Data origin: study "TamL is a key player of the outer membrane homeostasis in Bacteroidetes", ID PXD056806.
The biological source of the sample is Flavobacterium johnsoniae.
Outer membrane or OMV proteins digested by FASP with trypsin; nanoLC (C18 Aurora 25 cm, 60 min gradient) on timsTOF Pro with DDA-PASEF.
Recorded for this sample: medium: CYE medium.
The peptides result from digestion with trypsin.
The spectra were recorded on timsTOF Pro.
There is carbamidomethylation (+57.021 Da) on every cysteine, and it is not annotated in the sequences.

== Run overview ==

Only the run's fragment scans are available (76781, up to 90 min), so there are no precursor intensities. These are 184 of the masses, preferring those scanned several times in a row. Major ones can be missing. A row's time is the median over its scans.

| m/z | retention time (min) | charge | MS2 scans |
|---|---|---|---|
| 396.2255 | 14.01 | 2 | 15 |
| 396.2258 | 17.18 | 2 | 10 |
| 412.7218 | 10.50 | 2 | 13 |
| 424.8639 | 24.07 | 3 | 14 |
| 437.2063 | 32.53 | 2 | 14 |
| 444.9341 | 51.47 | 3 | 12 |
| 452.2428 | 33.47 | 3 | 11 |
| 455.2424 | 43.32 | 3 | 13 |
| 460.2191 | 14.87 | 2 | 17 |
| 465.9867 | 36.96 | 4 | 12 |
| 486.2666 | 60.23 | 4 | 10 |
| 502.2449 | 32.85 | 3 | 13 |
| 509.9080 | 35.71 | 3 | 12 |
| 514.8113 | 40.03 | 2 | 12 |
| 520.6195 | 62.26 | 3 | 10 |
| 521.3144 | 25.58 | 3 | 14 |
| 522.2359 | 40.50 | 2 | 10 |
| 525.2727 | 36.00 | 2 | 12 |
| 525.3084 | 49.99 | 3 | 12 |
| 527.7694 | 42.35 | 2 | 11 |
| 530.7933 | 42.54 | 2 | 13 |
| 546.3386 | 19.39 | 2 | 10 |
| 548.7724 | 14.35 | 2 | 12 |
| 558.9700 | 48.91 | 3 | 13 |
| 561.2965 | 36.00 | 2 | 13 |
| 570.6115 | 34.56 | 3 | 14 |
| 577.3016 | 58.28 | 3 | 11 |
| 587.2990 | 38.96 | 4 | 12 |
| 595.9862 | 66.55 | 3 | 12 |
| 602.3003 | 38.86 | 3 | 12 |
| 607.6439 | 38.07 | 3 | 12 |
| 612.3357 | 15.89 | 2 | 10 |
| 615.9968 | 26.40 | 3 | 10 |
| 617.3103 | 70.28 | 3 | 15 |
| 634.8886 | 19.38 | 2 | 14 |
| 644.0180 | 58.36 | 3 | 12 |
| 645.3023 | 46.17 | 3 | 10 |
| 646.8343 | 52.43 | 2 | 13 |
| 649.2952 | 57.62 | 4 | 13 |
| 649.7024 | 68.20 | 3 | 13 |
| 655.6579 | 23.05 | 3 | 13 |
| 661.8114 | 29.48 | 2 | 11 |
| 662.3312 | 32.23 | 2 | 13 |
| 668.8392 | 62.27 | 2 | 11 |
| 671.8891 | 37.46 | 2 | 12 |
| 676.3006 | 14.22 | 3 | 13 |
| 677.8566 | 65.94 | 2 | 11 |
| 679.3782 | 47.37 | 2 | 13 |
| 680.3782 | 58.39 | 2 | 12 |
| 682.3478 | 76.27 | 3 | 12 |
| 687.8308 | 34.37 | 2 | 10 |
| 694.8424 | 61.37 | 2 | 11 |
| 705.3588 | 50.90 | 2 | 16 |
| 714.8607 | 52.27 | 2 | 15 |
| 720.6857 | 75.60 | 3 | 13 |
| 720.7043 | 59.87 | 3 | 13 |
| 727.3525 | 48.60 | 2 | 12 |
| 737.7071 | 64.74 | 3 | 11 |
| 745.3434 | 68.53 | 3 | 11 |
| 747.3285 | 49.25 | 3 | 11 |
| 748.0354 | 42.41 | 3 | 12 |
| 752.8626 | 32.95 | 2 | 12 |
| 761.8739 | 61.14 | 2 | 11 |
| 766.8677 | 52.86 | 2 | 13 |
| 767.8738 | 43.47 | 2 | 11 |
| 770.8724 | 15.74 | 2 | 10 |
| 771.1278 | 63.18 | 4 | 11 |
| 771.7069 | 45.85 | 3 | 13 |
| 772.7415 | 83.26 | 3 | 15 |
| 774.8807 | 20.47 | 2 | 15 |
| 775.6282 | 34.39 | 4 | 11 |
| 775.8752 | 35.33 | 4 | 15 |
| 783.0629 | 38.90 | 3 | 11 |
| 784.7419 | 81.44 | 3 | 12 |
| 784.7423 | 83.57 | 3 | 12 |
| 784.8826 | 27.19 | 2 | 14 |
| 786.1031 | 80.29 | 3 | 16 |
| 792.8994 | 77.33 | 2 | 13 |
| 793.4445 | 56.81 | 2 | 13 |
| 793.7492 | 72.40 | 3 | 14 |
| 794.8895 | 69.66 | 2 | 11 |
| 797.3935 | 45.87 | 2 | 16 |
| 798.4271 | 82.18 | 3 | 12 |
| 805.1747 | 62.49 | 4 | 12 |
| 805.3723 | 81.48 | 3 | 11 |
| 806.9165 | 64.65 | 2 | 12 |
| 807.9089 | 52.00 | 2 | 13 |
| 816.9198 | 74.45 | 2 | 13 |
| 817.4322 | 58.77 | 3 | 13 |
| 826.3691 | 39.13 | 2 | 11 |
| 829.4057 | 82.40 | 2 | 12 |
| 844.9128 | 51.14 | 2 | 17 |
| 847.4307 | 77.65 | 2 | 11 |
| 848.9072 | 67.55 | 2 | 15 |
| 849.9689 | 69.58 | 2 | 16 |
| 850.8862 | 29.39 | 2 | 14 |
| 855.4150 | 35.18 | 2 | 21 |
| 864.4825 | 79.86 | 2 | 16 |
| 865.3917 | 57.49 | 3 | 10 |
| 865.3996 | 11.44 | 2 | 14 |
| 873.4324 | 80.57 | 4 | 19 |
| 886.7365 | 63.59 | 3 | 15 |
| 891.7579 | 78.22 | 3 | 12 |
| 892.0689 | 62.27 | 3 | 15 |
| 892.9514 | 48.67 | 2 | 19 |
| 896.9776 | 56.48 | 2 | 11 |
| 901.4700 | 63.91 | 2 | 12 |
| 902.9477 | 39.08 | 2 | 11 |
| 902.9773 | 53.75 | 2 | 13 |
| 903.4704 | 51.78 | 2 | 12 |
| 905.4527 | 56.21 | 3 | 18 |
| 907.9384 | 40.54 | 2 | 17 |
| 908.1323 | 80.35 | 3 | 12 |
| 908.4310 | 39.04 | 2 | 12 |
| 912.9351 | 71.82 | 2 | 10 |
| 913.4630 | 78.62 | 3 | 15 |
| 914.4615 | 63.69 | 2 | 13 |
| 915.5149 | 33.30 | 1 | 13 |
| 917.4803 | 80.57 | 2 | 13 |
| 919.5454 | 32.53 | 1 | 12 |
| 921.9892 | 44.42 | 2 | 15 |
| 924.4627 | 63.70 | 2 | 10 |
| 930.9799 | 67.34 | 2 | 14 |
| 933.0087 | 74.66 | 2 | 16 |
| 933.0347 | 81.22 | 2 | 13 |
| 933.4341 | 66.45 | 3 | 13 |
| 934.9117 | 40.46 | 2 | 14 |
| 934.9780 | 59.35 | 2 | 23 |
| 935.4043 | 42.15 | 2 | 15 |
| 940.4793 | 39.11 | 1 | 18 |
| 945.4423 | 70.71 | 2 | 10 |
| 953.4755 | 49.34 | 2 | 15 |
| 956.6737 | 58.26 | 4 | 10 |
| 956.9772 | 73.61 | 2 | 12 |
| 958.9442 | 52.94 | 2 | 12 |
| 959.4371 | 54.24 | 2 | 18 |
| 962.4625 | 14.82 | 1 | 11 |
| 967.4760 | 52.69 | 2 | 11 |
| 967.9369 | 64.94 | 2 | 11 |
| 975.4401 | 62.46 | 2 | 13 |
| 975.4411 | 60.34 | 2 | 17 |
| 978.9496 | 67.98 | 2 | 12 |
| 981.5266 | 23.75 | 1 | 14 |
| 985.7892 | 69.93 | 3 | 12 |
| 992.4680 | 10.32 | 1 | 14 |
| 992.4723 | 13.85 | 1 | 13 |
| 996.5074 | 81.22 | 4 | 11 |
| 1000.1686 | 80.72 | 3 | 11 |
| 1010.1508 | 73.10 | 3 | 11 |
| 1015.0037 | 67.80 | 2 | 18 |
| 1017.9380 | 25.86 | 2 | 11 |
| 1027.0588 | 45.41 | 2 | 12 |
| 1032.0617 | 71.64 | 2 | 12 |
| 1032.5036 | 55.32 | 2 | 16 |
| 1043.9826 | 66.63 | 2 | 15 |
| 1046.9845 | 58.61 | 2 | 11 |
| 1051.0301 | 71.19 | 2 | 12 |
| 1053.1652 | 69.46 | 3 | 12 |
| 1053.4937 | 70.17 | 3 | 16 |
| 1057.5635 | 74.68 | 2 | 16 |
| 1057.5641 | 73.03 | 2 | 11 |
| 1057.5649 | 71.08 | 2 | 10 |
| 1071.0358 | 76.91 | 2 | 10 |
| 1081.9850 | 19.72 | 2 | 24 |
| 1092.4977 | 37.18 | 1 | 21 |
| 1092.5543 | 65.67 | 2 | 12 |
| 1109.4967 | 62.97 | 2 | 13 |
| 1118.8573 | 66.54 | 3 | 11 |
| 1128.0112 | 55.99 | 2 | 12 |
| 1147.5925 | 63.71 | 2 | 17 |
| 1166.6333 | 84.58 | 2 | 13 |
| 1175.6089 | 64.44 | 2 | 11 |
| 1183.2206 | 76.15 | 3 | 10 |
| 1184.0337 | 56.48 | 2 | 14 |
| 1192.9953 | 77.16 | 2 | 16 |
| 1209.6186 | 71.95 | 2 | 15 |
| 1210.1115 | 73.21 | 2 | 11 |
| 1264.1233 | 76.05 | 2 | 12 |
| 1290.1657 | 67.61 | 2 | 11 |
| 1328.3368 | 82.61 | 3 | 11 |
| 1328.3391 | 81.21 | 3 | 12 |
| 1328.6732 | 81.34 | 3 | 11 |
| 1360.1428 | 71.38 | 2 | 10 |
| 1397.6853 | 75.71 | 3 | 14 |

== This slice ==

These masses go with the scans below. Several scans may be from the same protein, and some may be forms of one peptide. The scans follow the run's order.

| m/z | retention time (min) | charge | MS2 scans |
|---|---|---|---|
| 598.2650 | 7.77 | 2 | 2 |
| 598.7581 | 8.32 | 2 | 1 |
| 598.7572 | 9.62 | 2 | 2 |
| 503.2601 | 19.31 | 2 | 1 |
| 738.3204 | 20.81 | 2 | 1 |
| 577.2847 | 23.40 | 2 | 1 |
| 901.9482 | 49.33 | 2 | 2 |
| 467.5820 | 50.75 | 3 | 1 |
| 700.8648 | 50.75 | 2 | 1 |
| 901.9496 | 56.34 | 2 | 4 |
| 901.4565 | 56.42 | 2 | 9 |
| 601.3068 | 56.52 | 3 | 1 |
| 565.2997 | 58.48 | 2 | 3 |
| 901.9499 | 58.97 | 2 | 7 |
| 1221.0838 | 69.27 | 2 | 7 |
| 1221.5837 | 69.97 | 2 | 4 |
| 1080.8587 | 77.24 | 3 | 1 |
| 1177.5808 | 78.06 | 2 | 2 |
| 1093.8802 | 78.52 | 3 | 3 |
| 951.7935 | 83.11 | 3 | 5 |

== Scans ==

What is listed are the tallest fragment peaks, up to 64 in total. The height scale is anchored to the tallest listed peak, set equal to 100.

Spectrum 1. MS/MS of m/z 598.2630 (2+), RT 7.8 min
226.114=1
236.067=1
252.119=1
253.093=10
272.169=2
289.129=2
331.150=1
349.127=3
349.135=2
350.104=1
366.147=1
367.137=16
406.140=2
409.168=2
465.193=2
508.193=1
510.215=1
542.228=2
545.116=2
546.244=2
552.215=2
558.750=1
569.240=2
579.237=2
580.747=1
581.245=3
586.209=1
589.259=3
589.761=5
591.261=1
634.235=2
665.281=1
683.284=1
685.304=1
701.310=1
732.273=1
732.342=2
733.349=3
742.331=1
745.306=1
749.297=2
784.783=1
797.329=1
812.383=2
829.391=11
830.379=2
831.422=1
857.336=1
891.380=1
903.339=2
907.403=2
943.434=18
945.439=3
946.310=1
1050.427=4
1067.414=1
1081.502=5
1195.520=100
Assignments: 253.093 -> b2, 349.127 -> b3-H2O, 366.147 -> b7-H2O^2, 367.137 -> b3, 589.259 -> parent-H2O^2, 732.273 -> b7-NH3, 732.342 -> y6, 749.297 -> b7, 829.391 -> y7, 943.434 -> y8, 1195.520 -> parent
Proposed peptide: DHNPNNGWNK
Match probability: 90%

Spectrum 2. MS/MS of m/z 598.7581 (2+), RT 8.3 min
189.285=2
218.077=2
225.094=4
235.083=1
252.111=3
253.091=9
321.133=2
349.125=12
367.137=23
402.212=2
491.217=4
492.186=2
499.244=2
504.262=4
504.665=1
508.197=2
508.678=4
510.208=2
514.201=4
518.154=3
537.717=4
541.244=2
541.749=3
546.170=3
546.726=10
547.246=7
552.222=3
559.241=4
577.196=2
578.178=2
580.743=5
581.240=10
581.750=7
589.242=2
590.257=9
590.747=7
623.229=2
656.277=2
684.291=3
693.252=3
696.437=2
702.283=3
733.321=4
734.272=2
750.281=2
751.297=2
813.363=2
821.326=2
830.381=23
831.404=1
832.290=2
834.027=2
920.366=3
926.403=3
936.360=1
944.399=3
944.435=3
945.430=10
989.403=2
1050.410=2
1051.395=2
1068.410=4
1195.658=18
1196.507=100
Relative to scan 1, the neutral mass is about 0.99 Da heavier. The peaks in common include scan 1's b2 and b3. Moved by the same mass: scan 1's b7 to 750.281, y6 to 733.321, y7 to 830.381, y8 to 944.435.
Assignments: 225.094 -> a2, 235.083 -> b2-H2O, 253.091 -> b2, 349.125 -> b3-H2O, 367.137 -> b3, 504.262 -> y4, 541.244 -> y9^2, 693.252 -> b6, 733.321 -> y6, 750.281 -> b7, 813.363 -> y7-NH3, 830.381 -> y7, 936.360 -> b8, 944.435 -> y8, 1050.410 -> b9, 1196.507 -> parent
Proposed peptide: DHNPNN[+0.9840]GWNK
Match probability: 95%

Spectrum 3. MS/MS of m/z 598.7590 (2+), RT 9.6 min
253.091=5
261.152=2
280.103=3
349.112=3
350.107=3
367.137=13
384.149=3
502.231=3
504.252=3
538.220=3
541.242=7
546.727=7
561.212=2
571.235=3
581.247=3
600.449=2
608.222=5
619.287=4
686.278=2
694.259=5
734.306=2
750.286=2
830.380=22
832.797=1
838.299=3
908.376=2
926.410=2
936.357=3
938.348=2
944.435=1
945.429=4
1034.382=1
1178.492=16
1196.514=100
The same precursor as scan 2. Shared peaks include scan 2's b2, b3, b7, b8, y4, y7, y8 and y9^2.
Assignments: 253.091 -> b2, 261.152 -> y2, 350.107 -> b3-NH3, 367.137 -> b3, 384.149 -> internal-PNN[+0.9840]G, 504.252 -> y4, 541.242 -> y9^2, 561.212 -> b5-NH3, 619.287 -> y5, 750.286 -> b7, 830.380 -> y7, 936.357 -> b8, 944.435 -> y8, 1196.514 -> parent
Proposed peptide: DHNPNN[+0.9840]GWNK
Match probability: 95%

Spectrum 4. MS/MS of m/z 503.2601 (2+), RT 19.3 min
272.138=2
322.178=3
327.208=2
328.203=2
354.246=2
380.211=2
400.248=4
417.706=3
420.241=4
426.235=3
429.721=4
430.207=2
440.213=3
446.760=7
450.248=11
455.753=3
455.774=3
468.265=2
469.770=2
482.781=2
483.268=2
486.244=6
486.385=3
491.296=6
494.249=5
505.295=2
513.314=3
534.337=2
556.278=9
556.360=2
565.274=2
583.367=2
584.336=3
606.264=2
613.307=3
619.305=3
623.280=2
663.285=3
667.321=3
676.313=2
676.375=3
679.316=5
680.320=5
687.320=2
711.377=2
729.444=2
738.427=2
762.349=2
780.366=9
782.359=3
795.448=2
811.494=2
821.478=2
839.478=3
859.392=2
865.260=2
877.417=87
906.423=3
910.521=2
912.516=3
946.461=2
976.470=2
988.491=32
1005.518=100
Assignments: 327.208 -> b3, 430.207 -> y8-H2O^2, 450.248 -> y4, 494.249 -> parent-H2O^2, 556.278 -> b5, 565.274 -> y5, 679.316 -> y6, 762.349 -> y7-H2O, 780.366 -> y7, 877.417 -> y8, 1005.518 -> parent
Proposed peptide: KPTNDAGFR
Match probability: 98%

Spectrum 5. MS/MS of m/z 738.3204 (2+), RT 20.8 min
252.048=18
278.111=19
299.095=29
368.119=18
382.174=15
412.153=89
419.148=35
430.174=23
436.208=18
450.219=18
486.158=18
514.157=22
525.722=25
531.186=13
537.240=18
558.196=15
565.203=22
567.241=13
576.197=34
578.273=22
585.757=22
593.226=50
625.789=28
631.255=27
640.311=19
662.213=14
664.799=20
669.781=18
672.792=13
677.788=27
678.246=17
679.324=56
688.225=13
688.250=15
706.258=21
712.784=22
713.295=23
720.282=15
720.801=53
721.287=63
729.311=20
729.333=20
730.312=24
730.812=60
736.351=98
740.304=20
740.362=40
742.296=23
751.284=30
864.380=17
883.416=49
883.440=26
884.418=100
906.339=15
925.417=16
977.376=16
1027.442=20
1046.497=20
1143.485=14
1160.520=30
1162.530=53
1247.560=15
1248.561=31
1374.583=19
Assignments: 299.095 -> b3-NH3, 412.153 -> b4-H2O, 430.174 -> b4, 450.219 -> y4, 576.197 -> b5-NH3, 578.273 -> y5, 593.226 -> b5, 672.792 -> y12-NH3^2, 679.324 -> y6, 729.311 -> parent-H2O^2, 736.351 -> y7, 740.304 -> b6, 883.416 -> y8, 1046.497 -> y9, 1143.485 -> y10-NH3, 1160.520 -> y10, 1247.560 -> y11
Proposed peptide: NNSNYFGTQTSDK
Match probability: 99%

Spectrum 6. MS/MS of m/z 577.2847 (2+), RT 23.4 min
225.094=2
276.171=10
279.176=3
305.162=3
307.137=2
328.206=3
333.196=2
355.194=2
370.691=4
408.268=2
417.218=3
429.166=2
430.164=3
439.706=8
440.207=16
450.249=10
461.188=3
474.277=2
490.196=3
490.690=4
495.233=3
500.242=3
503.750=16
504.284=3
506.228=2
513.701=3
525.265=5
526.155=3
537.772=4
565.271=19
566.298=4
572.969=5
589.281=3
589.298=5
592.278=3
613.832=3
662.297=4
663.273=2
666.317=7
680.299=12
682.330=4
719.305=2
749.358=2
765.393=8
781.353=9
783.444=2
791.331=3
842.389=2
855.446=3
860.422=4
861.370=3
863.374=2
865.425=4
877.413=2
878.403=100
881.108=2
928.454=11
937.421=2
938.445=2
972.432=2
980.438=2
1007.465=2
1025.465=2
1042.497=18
Assignments: 276.171 -> b2, 305.162 -> y2-NH3, 429.166 -> internal-PTN[+0.9840]D, 439.706 -> y8^2, 450.249 -> y4, 474.277 -> b4, 495.233 -> y9-NH3^2, 503.750 -> y9^2, 565.271 -> y5, 589.298 -> b5, 662.297 -> y6-H2O, 663.273 -> y6-NH3, 680.299 -> y6, 781.353 -> y7, 861.370 -> y8-NH3, 878.403 -> y8
Proposed peptide: FKPTN[+0.9840]DAGFR
Match probability: 99%

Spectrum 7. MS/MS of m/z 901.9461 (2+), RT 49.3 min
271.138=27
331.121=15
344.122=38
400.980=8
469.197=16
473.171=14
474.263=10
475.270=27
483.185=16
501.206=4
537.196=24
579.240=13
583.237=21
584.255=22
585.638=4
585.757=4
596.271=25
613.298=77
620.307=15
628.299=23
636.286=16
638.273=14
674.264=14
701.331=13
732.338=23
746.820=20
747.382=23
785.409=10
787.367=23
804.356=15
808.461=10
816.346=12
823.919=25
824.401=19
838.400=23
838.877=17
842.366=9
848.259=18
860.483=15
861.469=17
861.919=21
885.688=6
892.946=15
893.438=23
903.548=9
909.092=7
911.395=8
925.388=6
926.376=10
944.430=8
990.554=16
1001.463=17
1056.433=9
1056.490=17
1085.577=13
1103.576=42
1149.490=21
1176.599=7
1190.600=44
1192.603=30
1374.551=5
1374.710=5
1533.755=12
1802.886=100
Assignments: 271.138 -> b3, 344.122 -> internal-NND, 474.263 -> y4, 483.185 -> b5-NH3, 596.271 -> b6-NH3, 613.298 -> b6, 823.919 -> y15^2, 860.483 -> y8, 892.946 -> parent-H2O^2, 893.438 -> parent-NH3^2, 925.388 -> b9-H2O, 926.376 -> b9-NH3, 1056.490 -> b10, 1085.577 -> y10-H2O, 1103.576 -> y10, 1190.600 -> y11, 1802.886 -> parent
Proposed peptide: GVNNDISNQ[+0.9840]LTTAGELR
Match probability: 50%
Runners-up: GVNNDISN[+0.9840]QLTTAGELR, 30%

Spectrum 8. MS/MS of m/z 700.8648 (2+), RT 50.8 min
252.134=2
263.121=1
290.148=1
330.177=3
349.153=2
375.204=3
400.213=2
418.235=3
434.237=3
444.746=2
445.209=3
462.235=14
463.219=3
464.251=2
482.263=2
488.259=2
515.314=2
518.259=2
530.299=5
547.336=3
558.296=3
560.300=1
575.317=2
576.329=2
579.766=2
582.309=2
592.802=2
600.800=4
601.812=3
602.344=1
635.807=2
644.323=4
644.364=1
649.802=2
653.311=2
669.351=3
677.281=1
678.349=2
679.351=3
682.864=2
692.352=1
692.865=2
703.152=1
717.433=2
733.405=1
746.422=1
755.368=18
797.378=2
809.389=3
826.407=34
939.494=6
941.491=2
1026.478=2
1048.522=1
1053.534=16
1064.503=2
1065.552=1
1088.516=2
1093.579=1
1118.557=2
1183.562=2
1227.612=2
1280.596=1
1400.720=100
Assignments: 290.148 -> y2, 330.177 -> b3-H2O, 349.153 -> internal-SFN, 375.204 -> internal-FNI, 418.235 -> y3, 434.237 -> a4, 445.209 -> b4-NH3, 462.235 -> b4, 518.259 -> y9-H2O^2, 558.296 -> b5-NH3, 575.317 -> b5, 600.800 -> y10^2, 635.807 -> y11-NH3^2, 644.323 -> y11^2, 692.352 -> parent-NH3^2, 755.368 -> y6, 809.389 -> y7-NH3, 826.407 -> y7, 939.494 -> y8, 1053.534 -> y9, 1093.579 -> b10-H2O, 1183.562 -> y10-NH3, 1400.720 -> parent
Proposed peptide: LSFNIASSYKDR
Match probability: 99%

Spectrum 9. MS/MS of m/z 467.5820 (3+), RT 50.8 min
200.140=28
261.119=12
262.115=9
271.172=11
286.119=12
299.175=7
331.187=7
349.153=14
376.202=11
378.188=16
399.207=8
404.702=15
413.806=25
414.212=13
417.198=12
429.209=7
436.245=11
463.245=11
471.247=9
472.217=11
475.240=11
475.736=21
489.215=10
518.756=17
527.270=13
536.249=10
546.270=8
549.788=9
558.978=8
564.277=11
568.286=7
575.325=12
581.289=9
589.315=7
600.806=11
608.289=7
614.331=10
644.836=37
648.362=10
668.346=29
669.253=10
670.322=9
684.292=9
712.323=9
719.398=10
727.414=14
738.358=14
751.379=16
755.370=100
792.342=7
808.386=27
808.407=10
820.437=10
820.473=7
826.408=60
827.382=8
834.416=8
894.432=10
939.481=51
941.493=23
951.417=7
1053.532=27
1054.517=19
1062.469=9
The same neutral mass as scan 8, in a different charge state and at about the same time. The peaks in common include that scan's b5, y6, y7, y8, y9 and y10^2.
Assignments: 349.153 -> internal-SFN, 378.188 -> y6^2, 404.702 -> y7-H2O^2, 518.756 -> y9-NH3^2, 527.270 -> y9^2, 564.277 -> y4-NH3, 575.325 -> b5, 600.806 -> y10^2, 755.370 -> y6, 826.408 -> y7, 939.481 -> y8, 1053.532 -> y9
Proposed peptide: LSFNIASSYKDR
Match probability: 90%

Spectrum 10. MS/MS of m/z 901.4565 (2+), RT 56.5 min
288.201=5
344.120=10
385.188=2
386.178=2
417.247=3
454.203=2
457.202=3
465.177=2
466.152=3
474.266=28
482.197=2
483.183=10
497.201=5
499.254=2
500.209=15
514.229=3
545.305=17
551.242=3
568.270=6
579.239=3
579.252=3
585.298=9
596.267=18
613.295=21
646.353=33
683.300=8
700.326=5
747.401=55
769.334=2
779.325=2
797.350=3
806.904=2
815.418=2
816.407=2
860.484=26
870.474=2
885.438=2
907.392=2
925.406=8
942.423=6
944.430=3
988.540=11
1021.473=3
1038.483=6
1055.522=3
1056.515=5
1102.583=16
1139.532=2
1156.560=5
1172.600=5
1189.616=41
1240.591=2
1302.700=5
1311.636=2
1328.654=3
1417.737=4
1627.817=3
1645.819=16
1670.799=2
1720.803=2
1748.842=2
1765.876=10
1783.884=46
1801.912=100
Assignments: 288.201 -> y2, 344.120 -> internal-NND, 385.188 -> b4, 417.247 -> y3, 457.202 -> internal-NNDI, 474.266 -> y4, 482.197 -> b5-H2O, 483.183 -> b5-NH3, 500.209 -> b5, 545.305 -> y5, 585.298 -> a6, 596.267 -> b6-NH3, 613.295 -> b6, 646.353 -> y6, 683.300 -> b7-NH3, 700.326 -> b7, 747.401 -> y7, 797.350 -> b8-NH3, 860.484 -> y8, 925.406 -> b9-NH3, 942.423 -> b9, 988.540 -> y9, 1038.483 -> b10-NH3, 1055.522 -> b10, 1102.583 -> y10, 1139.532 -> b11-NH3, 1156.560 -> b11, 1172.600 -> y11-NH3, 1189.616 -> y11, 1240.591 -> b12-NH3, 1302.700 -> y12, 1311.636 -> b13-NH3, 1328.654 -> b13, 1417.737 -> y13, 1627.817 -> b16, 1645.819 -> y15, 1801.912 -> parent
Proposed peptide: GVNNDISNQLTTAGELR
Match probability: 99%

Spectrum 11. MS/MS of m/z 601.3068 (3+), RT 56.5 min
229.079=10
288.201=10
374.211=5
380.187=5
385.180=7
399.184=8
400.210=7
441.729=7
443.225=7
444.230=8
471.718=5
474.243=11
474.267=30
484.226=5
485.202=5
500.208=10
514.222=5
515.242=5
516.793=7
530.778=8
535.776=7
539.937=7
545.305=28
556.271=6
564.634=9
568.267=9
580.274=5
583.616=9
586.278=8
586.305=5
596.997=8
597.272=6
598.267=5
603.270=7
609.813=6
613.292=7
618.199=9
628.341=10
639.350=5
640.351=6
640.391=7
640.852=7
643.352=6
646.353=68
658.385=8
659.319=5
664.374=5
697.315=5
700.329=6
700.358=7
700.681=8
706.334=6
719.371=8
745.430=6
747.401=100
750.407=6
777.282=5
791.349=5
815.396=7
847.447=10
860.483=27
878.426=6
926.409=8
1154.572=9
Same neutral mass as scan 10, in a different charge state and at about the same time. Shared peaks include scan 10's b6, b7, y2, y4, y5, y6, y7 and y8.
Assignments: 288.201 -> y2, 385.180 -> b4, 443.225 -> internal-ISNQ, 474.267 -> y4, 500.208 -> b5, 545.305 -> y5, 586.305 -> y11-H2O^2, 613.292 -> b6, 628.341 -> y6-H2O, 643.352 -> y12-NH3^2, 646.353 -> y6, 700.329 -> b7, 700.358 -> y13-H2O^2, 747.401 -> y7, 860.483 -> y8
Proposed peptide: GVNNDISNQLTTAGELR
Match probability: 99%

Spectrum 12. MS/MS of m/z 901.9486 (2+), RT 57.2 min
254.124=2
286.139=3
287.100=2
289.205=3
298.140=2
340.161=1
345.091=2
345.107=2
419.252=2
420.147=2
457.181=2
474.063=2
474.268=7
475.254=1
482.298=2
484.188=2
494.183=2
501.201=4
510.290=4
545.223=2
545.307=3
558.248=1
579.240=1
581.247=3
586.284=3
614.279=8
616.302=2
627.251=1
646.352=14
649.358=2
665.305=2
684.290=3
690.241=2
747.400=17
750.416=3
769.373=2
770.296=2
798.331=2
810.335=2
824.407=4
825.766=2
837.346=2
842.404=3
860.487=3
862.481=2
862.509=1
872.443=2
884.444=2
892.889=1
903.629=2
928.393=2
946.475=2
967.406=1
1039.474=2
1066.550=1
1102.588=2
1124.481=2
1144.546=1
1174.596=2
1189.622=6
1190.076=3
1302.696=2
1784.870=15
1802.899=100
Assignments: 345.107 -> internal-NN[+0.9840]D, 474.268 -> y4, 545.307 -> y5, 586.284 -> a6, 614.279 -> b6, 646.352 -> y6, 684.290 -> b7-NH3, 747.400 -> y7, 798.331 -> b8-NH3, 860.487 -> y8, 1039.474 -> b10-NH3, 1102.588 -> y10, 1189.622 -> y11, 1302.696 -> y12, 1802.899 -> parent
Proposed peptide: GVNN[+0.9840]DISNQLTTAGELR
Match probability: 50%
Runners-up: GVN[+0.9840]NDISNQLTTAGELR, 50%

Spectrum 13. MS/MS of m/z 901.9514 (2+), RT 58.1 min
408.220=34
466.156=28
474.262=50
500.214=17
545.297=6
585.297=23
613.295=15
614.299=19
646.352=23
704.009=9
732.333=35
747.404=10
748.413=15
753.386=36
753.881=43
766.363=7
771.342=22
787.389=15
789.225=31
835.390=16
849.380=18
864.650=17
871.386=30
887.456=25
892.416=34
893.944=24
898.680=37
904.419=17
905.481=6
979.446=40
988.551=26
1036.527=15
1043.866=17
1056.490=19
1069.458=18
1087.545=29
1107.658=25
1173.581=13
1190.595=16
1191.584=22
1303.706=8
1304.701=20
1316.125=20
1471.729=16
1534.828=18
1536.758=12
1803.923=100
Against scan 11, the neutral mass is about 0.99 Da heavier. The peaks in common include scan 11's b5, b6, y4, y5, y6 and y7.
Assignments: 474.262 -> y4, 500.214 -> b5, 545.297 -> y5, 585.297 -> a6, 613.295 -> b6, 646.352 -> y6, 747.404 -> y7, 988.551 -> y9, 1056.490 -> b10, 1173.581 -> y11-NH3, 1190.595 -> y11, 1303.706 -> y12
Proposed peptide: GVNNDISN[+0.9840]QLTTAGELR
Match probability: 80%
Runners-up: GVNNDISNQ[+0.9840]LTTAGELR, 5%

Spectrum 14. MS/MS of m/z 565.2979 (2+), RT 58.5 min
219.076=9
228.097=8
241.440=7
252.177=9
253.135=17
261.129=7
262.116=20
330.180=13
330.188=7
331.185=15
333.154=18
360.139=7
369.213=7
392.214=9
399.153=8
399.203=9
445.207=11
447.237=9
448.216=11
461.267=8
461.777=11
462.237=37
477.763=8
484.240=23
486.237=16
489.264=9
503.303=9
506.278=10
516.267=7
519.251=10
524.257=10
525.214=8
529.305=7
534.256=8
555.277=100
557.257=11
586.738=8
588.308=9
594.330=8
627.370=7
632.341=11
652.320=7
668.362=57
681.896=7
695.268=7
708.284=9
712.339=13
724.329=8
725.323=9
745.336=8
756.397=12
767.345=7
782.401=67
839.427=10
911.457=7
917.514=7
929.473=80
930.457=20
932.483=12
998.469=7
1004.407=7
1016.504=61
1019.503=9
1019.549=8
Against scan 8, the neutral mass is about 271.13 Da lighter. Shared peaks include that scan's b4. Moved by the same mass: scan 8's y6 to 484.240 (y4 here), y7 to 555.277 (y5 here), y8 to 668.362 (y6 here), y9 to 782.401 (y7 here).
Assignments: 330.180 -> b3-H2O, 445.207 -> b4-NH3, 462.237 -> b4, 484.240 -> y4, 555.277 -> y5, 668.362 -> y6, 782.401 -> y7, 911.457 -> y8-H2O, 929.473 -> y8, 1016.504 -> y9
Proposed peptide: LSFNIASSYK
Match probability: 99%

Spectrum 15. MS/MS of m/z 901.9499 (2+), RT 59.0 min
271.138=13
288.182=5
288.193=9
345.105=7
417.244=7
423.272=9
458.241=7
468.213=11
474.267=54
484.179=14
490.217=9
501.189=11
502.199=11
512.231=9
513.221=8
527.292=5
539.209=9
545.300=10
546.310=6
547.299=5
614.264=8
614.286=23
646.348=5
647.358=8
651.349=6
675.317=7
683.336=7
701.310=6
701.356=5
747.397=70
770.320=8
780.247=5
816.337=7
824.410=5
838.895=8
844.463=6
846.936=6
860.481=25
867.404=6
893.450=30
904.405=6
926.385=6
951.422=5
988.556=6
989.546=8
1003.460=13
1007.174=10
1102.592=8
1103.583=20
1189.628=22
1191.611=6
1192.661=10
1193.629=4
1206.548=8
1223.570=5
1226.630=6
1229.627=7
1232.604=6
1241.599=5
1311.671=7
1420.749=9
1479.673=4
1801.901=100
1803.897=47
Compared with scan 11, the neutral mass is about 0.99 Da heavier. The peaks in common include scan 11's y4, y5, y6, y7 and y8. Moved by the same mass: scan 11's b5 to 501.189, b6 to 614.286, b7 to 701.310.
Assignments: 271.138 -> b3, 345.105 -> internal-NN[+0.9840]D, 417.244 -> y3, 474.267 -> y4, 501.189 -> b5, 527.292 -> y5-H2O, 545.300 -> y5, 614.286 -> b6, 646.348 -> y6, 701.310 -> b7, 747.397 -> y7, 860.481 -> y8, 893.450 -> parent-NH3^2, 926.385 -> b9-NH3, 988.556 -> y9, 1102.592 -> y10, 1189.628 -> y11
Proposed peptide: GVNN[+0.9840]DISNQLTTAGELR
Match probability: 90%
Runners-up: GVN[+0.9840]NDISNQLTTAGELR, 5%

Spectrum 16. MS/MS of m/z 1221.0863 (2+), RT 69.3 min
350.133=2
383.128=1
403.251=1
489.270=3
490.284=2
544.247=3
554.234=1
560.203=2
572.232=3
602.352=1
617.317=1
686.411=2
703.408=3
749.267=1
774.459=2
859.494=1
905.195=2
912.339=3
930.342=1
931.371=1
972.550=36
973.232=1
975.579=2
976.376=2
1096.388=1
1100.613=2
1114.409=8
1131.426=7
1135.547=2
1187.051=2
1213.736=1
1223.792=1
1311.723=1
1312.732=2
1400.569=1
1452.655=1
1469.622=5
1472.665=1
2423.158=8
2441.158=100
Assignments: 489.270 -> y4, 554.234 -> b5-H2O, 572.232 -> b5, 602.352 -> y5, 703.408 -> y6, 774.459 -> y7, 912.339 -> b8-H2O, 930.342 -> b8, 972.550 -> y9, 1100.613 -> y10, 1114.409 -> b10-NH3, 1131.426 -> b10, 1469.622 -> b13, 2441.158 -> parent
Proposed peptide: SSSFYEDNSNPLQPTATISNLR
Match probability: 90%

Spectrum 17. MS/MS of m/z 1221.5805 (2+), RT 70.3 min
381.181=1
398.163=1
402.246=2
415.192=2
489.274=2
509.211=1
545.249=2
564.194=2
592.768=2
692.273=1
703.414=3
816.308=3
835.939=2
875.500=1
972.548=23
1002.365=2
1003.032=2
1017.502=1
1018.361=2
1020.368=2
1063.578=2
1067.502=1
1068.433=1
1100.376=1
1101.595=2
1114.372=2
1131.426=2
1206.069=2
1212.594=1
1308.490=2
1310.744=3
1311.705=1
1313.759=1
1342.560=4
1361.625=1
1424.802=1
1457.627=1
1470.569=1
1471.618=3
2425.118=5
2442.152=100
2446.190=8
Compared with scan 16, this peptide measures about 0.99 Da heavier. Shared peaks include that scan's y4, y6 and y9.
Assignments: 402.246 -> y3, 489.274 -> y4, 703.414 -> y6, 816.308 -> b7, 875.500 -> y8, 972.548 -> y9, 1017.502 -> y18^2, 1018.361 -> b9, 1310.744 -> y12, 1342.560 -> b12, 1424.802 -> y13, 2442.152 -> parent
Proposed peptide: SSSFYEDN[+0.9840]SNPLQPTATISNLR
Match probability: 65%
Runners-up: SSSFYEDNSNPLQPTATISNLR picked at isotope +1, 15%

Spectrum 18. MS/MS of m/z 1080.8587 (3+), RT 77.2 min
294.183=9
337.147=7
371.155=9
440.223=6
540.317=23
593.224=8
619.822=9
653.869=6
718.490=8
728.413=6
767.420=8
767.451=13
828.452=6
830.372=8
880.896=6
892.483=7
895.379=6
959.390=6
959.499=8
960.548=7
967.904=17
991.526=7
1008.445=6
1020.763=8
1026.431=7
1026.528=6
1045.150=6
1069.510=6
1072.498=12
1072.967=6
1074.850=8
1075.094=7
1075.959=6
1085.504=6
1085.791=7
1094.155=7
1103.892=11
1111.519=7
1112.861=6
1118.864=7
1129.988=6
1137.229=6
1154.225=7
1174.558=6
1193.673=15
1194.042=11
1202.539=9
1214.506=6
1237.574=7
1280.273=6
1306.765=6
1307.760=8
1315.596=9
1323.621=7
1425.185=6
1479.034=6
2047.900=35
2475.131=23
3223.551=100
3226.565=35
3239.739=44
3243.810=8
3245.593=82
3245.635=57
Assignments: 294.183 -> y2, 540.317 -> y4, 593.224 -> b5, 653.869 -> y12^2, 767.451 -> y7, 892.483 -> y16^2, 959.390 -> b17-NH3^2, 967.904 -> b17^2, 1026.431 -> b9, 1072.498 -> b19-NH3^2, 1074.850 -> parent-H2O^3, 1193.673 -> y11, 1214.506 -> b11, 1237.574 -> b22^2, 1306.765 -> y12, 1307.760 -> y12 isotope, 2047.900 -> b18
Proposed peptide: NNSNYFGTQTSDKENSFILNQAGAVFVFK
Match probability: 90%

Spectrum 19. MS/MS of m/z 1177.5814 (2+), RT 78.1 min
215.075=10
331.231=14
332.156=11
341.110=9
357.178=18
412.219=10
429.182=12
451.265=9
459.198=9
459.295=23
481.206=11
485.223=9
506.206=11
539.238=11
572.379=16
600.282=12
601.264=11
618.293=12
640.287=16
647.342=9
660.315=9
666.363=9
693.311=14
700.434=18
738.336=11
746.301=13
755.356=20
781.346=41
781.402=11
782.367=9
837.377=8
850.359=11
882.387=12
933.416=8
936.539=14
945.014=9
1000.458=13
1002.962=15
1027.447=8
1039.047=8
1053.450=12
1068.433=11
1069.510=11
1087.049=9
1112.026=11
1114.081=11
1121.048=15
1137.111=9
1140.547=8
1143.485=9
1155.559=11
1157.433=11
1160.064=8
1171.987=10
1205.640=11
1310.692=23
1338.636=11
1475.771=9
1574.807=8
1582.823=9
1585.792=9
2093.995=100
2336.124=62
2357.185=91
Assignments: 331.231 -> y3, 459.295 -> y5, 572.379 -> y6, 600.282 -> b5-H2O, 601.264 -> b5-NH3, 618.293 -> b5, 700.434 -> y7, 781.346 -> b6, 882.387 -> b7, 1027.447 -> b8-H2O
Proposed peptide: FNNELYTYGNGFSFQLGAIAK
Match probability: 90%

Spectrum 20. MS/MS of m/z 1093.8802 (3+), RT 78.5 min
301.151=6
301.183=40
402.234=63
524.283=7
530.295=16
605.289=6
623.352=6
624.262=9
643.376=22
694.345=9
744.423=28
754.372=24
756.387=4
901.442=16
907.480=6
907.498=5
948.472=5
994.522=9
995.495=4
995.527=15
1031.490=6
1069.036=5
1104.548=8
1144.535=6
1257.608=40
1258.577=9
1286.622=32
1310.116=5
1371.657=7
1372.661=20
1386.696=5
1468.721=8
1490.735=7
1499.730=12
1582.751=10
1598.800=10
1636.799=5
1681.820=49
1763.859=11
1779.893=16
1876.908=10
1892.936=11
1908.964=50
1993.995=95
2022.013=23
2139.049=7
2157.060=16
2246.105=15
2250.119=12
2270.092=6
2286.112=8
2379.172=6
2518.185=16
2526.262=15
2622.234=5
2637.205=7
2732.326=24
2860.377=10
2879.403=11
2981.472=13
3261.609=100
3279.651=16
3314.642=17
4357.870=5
Assignments: 301.151 -> b3, 301.183 -> y3, 402.234 -> y4, 524.283 -> internal-PNVVN, 530.295 -> y5, 623.352 -> internal-PNVVNV, 624.262 -> b7-NH3, 643.376 -> y6, 744.423 -> y7, 754.372 -> b8, 901.442 -> b9, 907.480 -> y8, 994.522 -> y9, 1144.535 -> b11, 1257.608 -> b12, 1286.622 -> y11, 1371.657 -> b13, 1468.721 -> b14, 1499.730 -> y13, 1582.751 -> b15, 1598.800 -> y14, 1681.820 -> b16, 1763.859 -> b17-NH3, 1876.908 -> b18-H2O, 1908.964 -> y17, 1993.995 -> b19, 2139.049 -> b20-H2O, 2157.060 -> b20, 2250.119 -> y20, 2286.112 -> b21, 2379.172 -> y21, 2518.185 -> b23-H2O, 2526.262 -> y22, 2637.205 -> b24, 2732.326 -> b25-H2O, 2860.377 -> b26-H2O
Proposed peptide: QATGGPEIFENINPNVVNVYESYTLQTPGK
Match probability: 99%

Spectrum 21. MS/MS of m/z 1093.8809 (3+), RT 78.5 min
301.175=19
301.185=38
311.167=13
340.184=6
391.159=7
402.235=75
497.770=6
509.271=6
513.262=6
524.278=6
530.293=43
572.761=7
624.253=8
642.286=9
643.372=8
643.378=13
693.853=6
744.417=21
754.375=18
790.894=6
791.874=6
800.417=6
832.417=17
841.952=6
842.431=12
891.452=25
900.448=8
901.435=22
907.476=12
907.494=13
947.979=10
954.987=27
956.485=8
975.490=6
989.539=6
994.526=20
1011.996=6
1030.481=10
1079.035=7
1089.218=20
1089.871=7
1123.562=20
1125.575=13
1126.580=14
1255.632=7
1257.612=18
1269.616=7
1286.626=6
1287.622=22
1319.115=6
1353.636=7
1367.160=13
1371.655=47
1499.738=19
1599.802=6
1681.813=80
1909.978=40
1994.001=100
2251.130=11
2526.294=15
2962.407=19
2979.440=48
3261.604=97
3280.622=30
Same precursor as scan 20 and at about the same time. Shared peaks include that scan's y4, y5, y6, y7, y8, y9, y11 and y13.
Assignments: 301.185 -> y3, 340.184 -> internal-PEI, 391.159 -> internal-FEN, 402.235 -> y4, 497.770 -> y9^2, 513.262 -> y5-NH3, 530.293 -> y5, 643.378 -> y6, 744.417 -> y7, 754.375 -> b8, 790.894 -> y14-H2O^2, 901.435 -> b9, 907.494 -> y8, 954.987 -> y17^2, 994.526 -> y9, 1011.996 -> y18^2, 1030.481 -> b10, 1123.562 -> y10, 1125.575 -> y20^2, 1257.612 -> b12, 1269.616 -> y11-NH3, 1286.626 -> y11, 1353.636 -> b13-H2O, 1371.655 -> b13, 1499.738 -> y13, 1681.813 -> b16, 1994.001 -> b19, 2962.407 -> b27-NH3, 2979.440 -> b27
Proposed peptide: QATGGPEIFENINPNVVNVYESYTLQTPGK
Match probability: 99%

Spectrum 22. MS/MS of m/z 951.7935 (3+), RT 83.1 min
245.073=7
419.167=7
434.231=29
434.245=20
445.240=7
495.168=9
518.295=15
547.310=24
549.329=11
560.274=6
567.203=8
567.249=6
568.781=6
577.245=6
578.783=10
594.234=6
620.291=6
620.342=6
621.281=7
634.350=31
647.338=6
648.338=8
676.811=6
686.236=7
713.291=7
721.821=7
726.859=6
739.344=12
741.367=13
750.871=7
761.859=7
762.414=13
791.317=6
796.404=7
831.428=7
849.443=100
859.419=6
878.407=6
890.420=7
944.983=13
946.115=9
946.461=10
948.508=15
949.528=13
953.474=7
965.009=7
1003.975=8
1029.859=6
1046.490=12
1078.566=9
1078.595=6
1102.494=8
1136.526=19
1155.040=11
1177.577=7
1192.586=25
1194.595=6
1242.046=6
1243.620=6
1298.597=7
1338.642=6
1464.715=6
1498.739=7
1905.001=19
Assignments: 434.231 -> y4, 518.295 -> b5, 547.310 -> y5, 634.350 -> y6, 647.338 -> b6, 762.414 -> y7, 831.428 -> y8-H2O, 849.443 -> y8, 946.115 -> parent-NH3^3, 948.508 -> y9, 1192.586 -> y11, 1298.597 -> b11, 1338.642 -> y12-NH3, 1498.739 -> b13
Proposed peptide: LGLAYESNTWYSLYDEVSQSLGTTR
Match probability: 90%

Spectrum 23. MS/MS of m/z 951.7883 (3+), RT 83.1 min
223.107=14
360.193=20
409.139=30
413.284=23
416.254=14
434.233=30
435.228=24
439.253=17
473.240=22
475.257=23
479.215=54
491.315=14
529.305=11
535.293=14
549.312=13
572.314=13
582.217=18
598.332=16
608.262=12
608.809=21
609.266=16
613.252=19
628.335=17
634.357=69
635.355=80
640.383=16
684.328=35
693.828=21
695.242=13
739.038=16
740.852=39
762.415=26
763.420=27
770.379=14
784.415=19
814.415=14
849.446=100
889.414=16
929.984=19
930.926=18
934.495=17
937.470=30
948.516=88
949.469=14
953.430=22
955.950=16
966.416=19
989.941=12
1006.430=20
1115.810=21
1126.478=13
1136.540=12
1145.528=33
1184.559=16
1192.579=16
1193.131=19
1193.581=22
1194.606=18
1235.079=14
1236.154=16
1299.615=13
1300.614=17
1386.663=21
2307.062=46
Same precursor as scan 22 and at about the same time. Shared peaks include scan 22's y4, y6, y7, y8, y9 and y11.
Assignments: 360.193 -> y3-NH3, 434.233 -> y4, 479.215 -> internal-SLYD, 634.357 -> y6, 762.415 -> y7, 849.446 -> y8, 948.516 -> y9, 949.469 -> b9, 1192.579 -> y11, 1193.581 -> y11 isotope, 2307.062 -> b20
Proposed peptide: LGLAYESNTWYSLYDEVSQSLGTTR
Match probability: 90%

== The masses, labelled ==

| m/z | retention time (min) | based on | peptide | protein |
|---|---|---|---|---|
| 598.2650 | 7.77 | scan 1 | DHNPNNGWNK | Membrane protein involved in aromatic hydrocarbon degradation (A5FA29) |
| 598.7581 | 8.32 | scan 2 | DHNPNN[+0.9840]GWNK | Membrane protein involved in aromatic hydrocarbon degradation (A5FA29) |
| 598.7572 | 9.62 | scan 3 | DHNPNN[+0.9840]GWNK | Membrane protein involved in aromatic hydrocarbon degradation (A5FA29) |
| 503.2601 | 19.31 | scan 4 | KPTNDAGFR | Membrane protein involved in aromatic hydrocarbon degradation (A5FA29) |
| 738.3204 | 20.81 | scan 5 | NNSNYFGTQTSDK | Membrane protein involved in aromatic hydrocarbon degradation (A5FA29) |
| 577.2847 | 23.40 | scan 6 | FKPTN[+0.9840]DAGFR | Membrane protein involved in aromatic hydrocarbon degradation (A5FA29) |
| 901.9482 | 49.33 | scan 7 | GVNNDISNQ[+0.9840]LTTAGELR (uncertain) | Membrane protein involved in aromatic hydrocarbon degradation (A5FA29), if the peptide is right |
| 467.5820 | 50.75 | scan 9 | LSFNIASSYKDR | Membrane protein involved in aromatic hydrocarbon degradation (A5FA29) |
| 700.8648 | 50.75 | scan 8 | LSFNIASSYKDR | Membrane protein involved in aromatic hydrocarbon degradation (A5FA29) |
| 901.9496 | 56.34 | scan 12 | GVNN[+0.9840]DISNQLTTAGELR (site uncertain) | Membrane protein involved in aromatic hydrocarbon degradation (A5FA29) |
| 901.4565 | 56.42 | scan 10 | GVNNDISNQLTTAGELR | Membrane protein involved in aromatic hydrocarbon degradation (A5FA29) |
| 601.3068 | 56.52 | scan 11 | GVNNDISNQLTTAGELR | Membrane protein involved in aromatic hydrocarbon degradation (A5FA29) |
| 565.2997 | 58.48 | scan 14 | LSFNIASSYK | Membrane protein involved in aromatic hydrocarbon degradation (A5FA29) |
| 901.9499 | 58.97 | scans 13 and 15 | GVNN[+0.9840]DISNQLTTAGELR (site uncertain) | Membrane protein involved in aromatic hydrocarbon degradation (A5FA29) |
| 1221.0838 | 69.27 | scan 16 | SSSFYEDNSNPLQPTATISNLR | Membrane protein involved in aromatic hydrocarbon degradation (A5FA29) |
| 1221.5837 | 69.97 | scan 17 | SSSFYEDN[+0.9840]SNPLQPTATISNLR (uncertain) | Membrane protein involved in aromatic hydrocarbon degradation (A5FA29), if the peptide is right |
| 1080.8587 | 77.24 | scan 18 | NNSNYFGTQTSDKENSFILNQAGAVFVFK | Membrane protein involved in aromatic hydrocarbon degradation (A5FA29) |
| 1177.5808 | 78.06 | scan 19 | FNNELYTYGNGFSFQLGAIAK | Membrane protein involved in aromatic hydrocarbon degradation (A5FA29) |
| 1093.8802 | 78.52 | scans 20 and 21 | QATGGPEIFENINPNVVNVYESYTLQTPGK | Membrane protein involved in aromatic hydrocarbon degradation (A5FA29) |
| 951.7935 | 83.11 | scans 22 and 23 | LGLAYESNTWYSLYDEVSQSLGTTR | Membrane protein involved in aromatic hydrocarbon degradation (A5FA29) |

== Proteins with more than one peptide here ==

- Scans 1, 2, 3, 4, 5, 6, 8, 9, 10, 11, 12, 13, 14, 15, 16, 18, 19, 20, 21, 22 and 23: 12 peptides of Membrane protein involved in aromatic hydrocarbon degradation (Fjoh_4941, A5FA29). These scans cover residues 82-120, 226-237, 254-296, 303-357 and 386-412 of its 501 residues. Scans 7 and 17 may belong here too.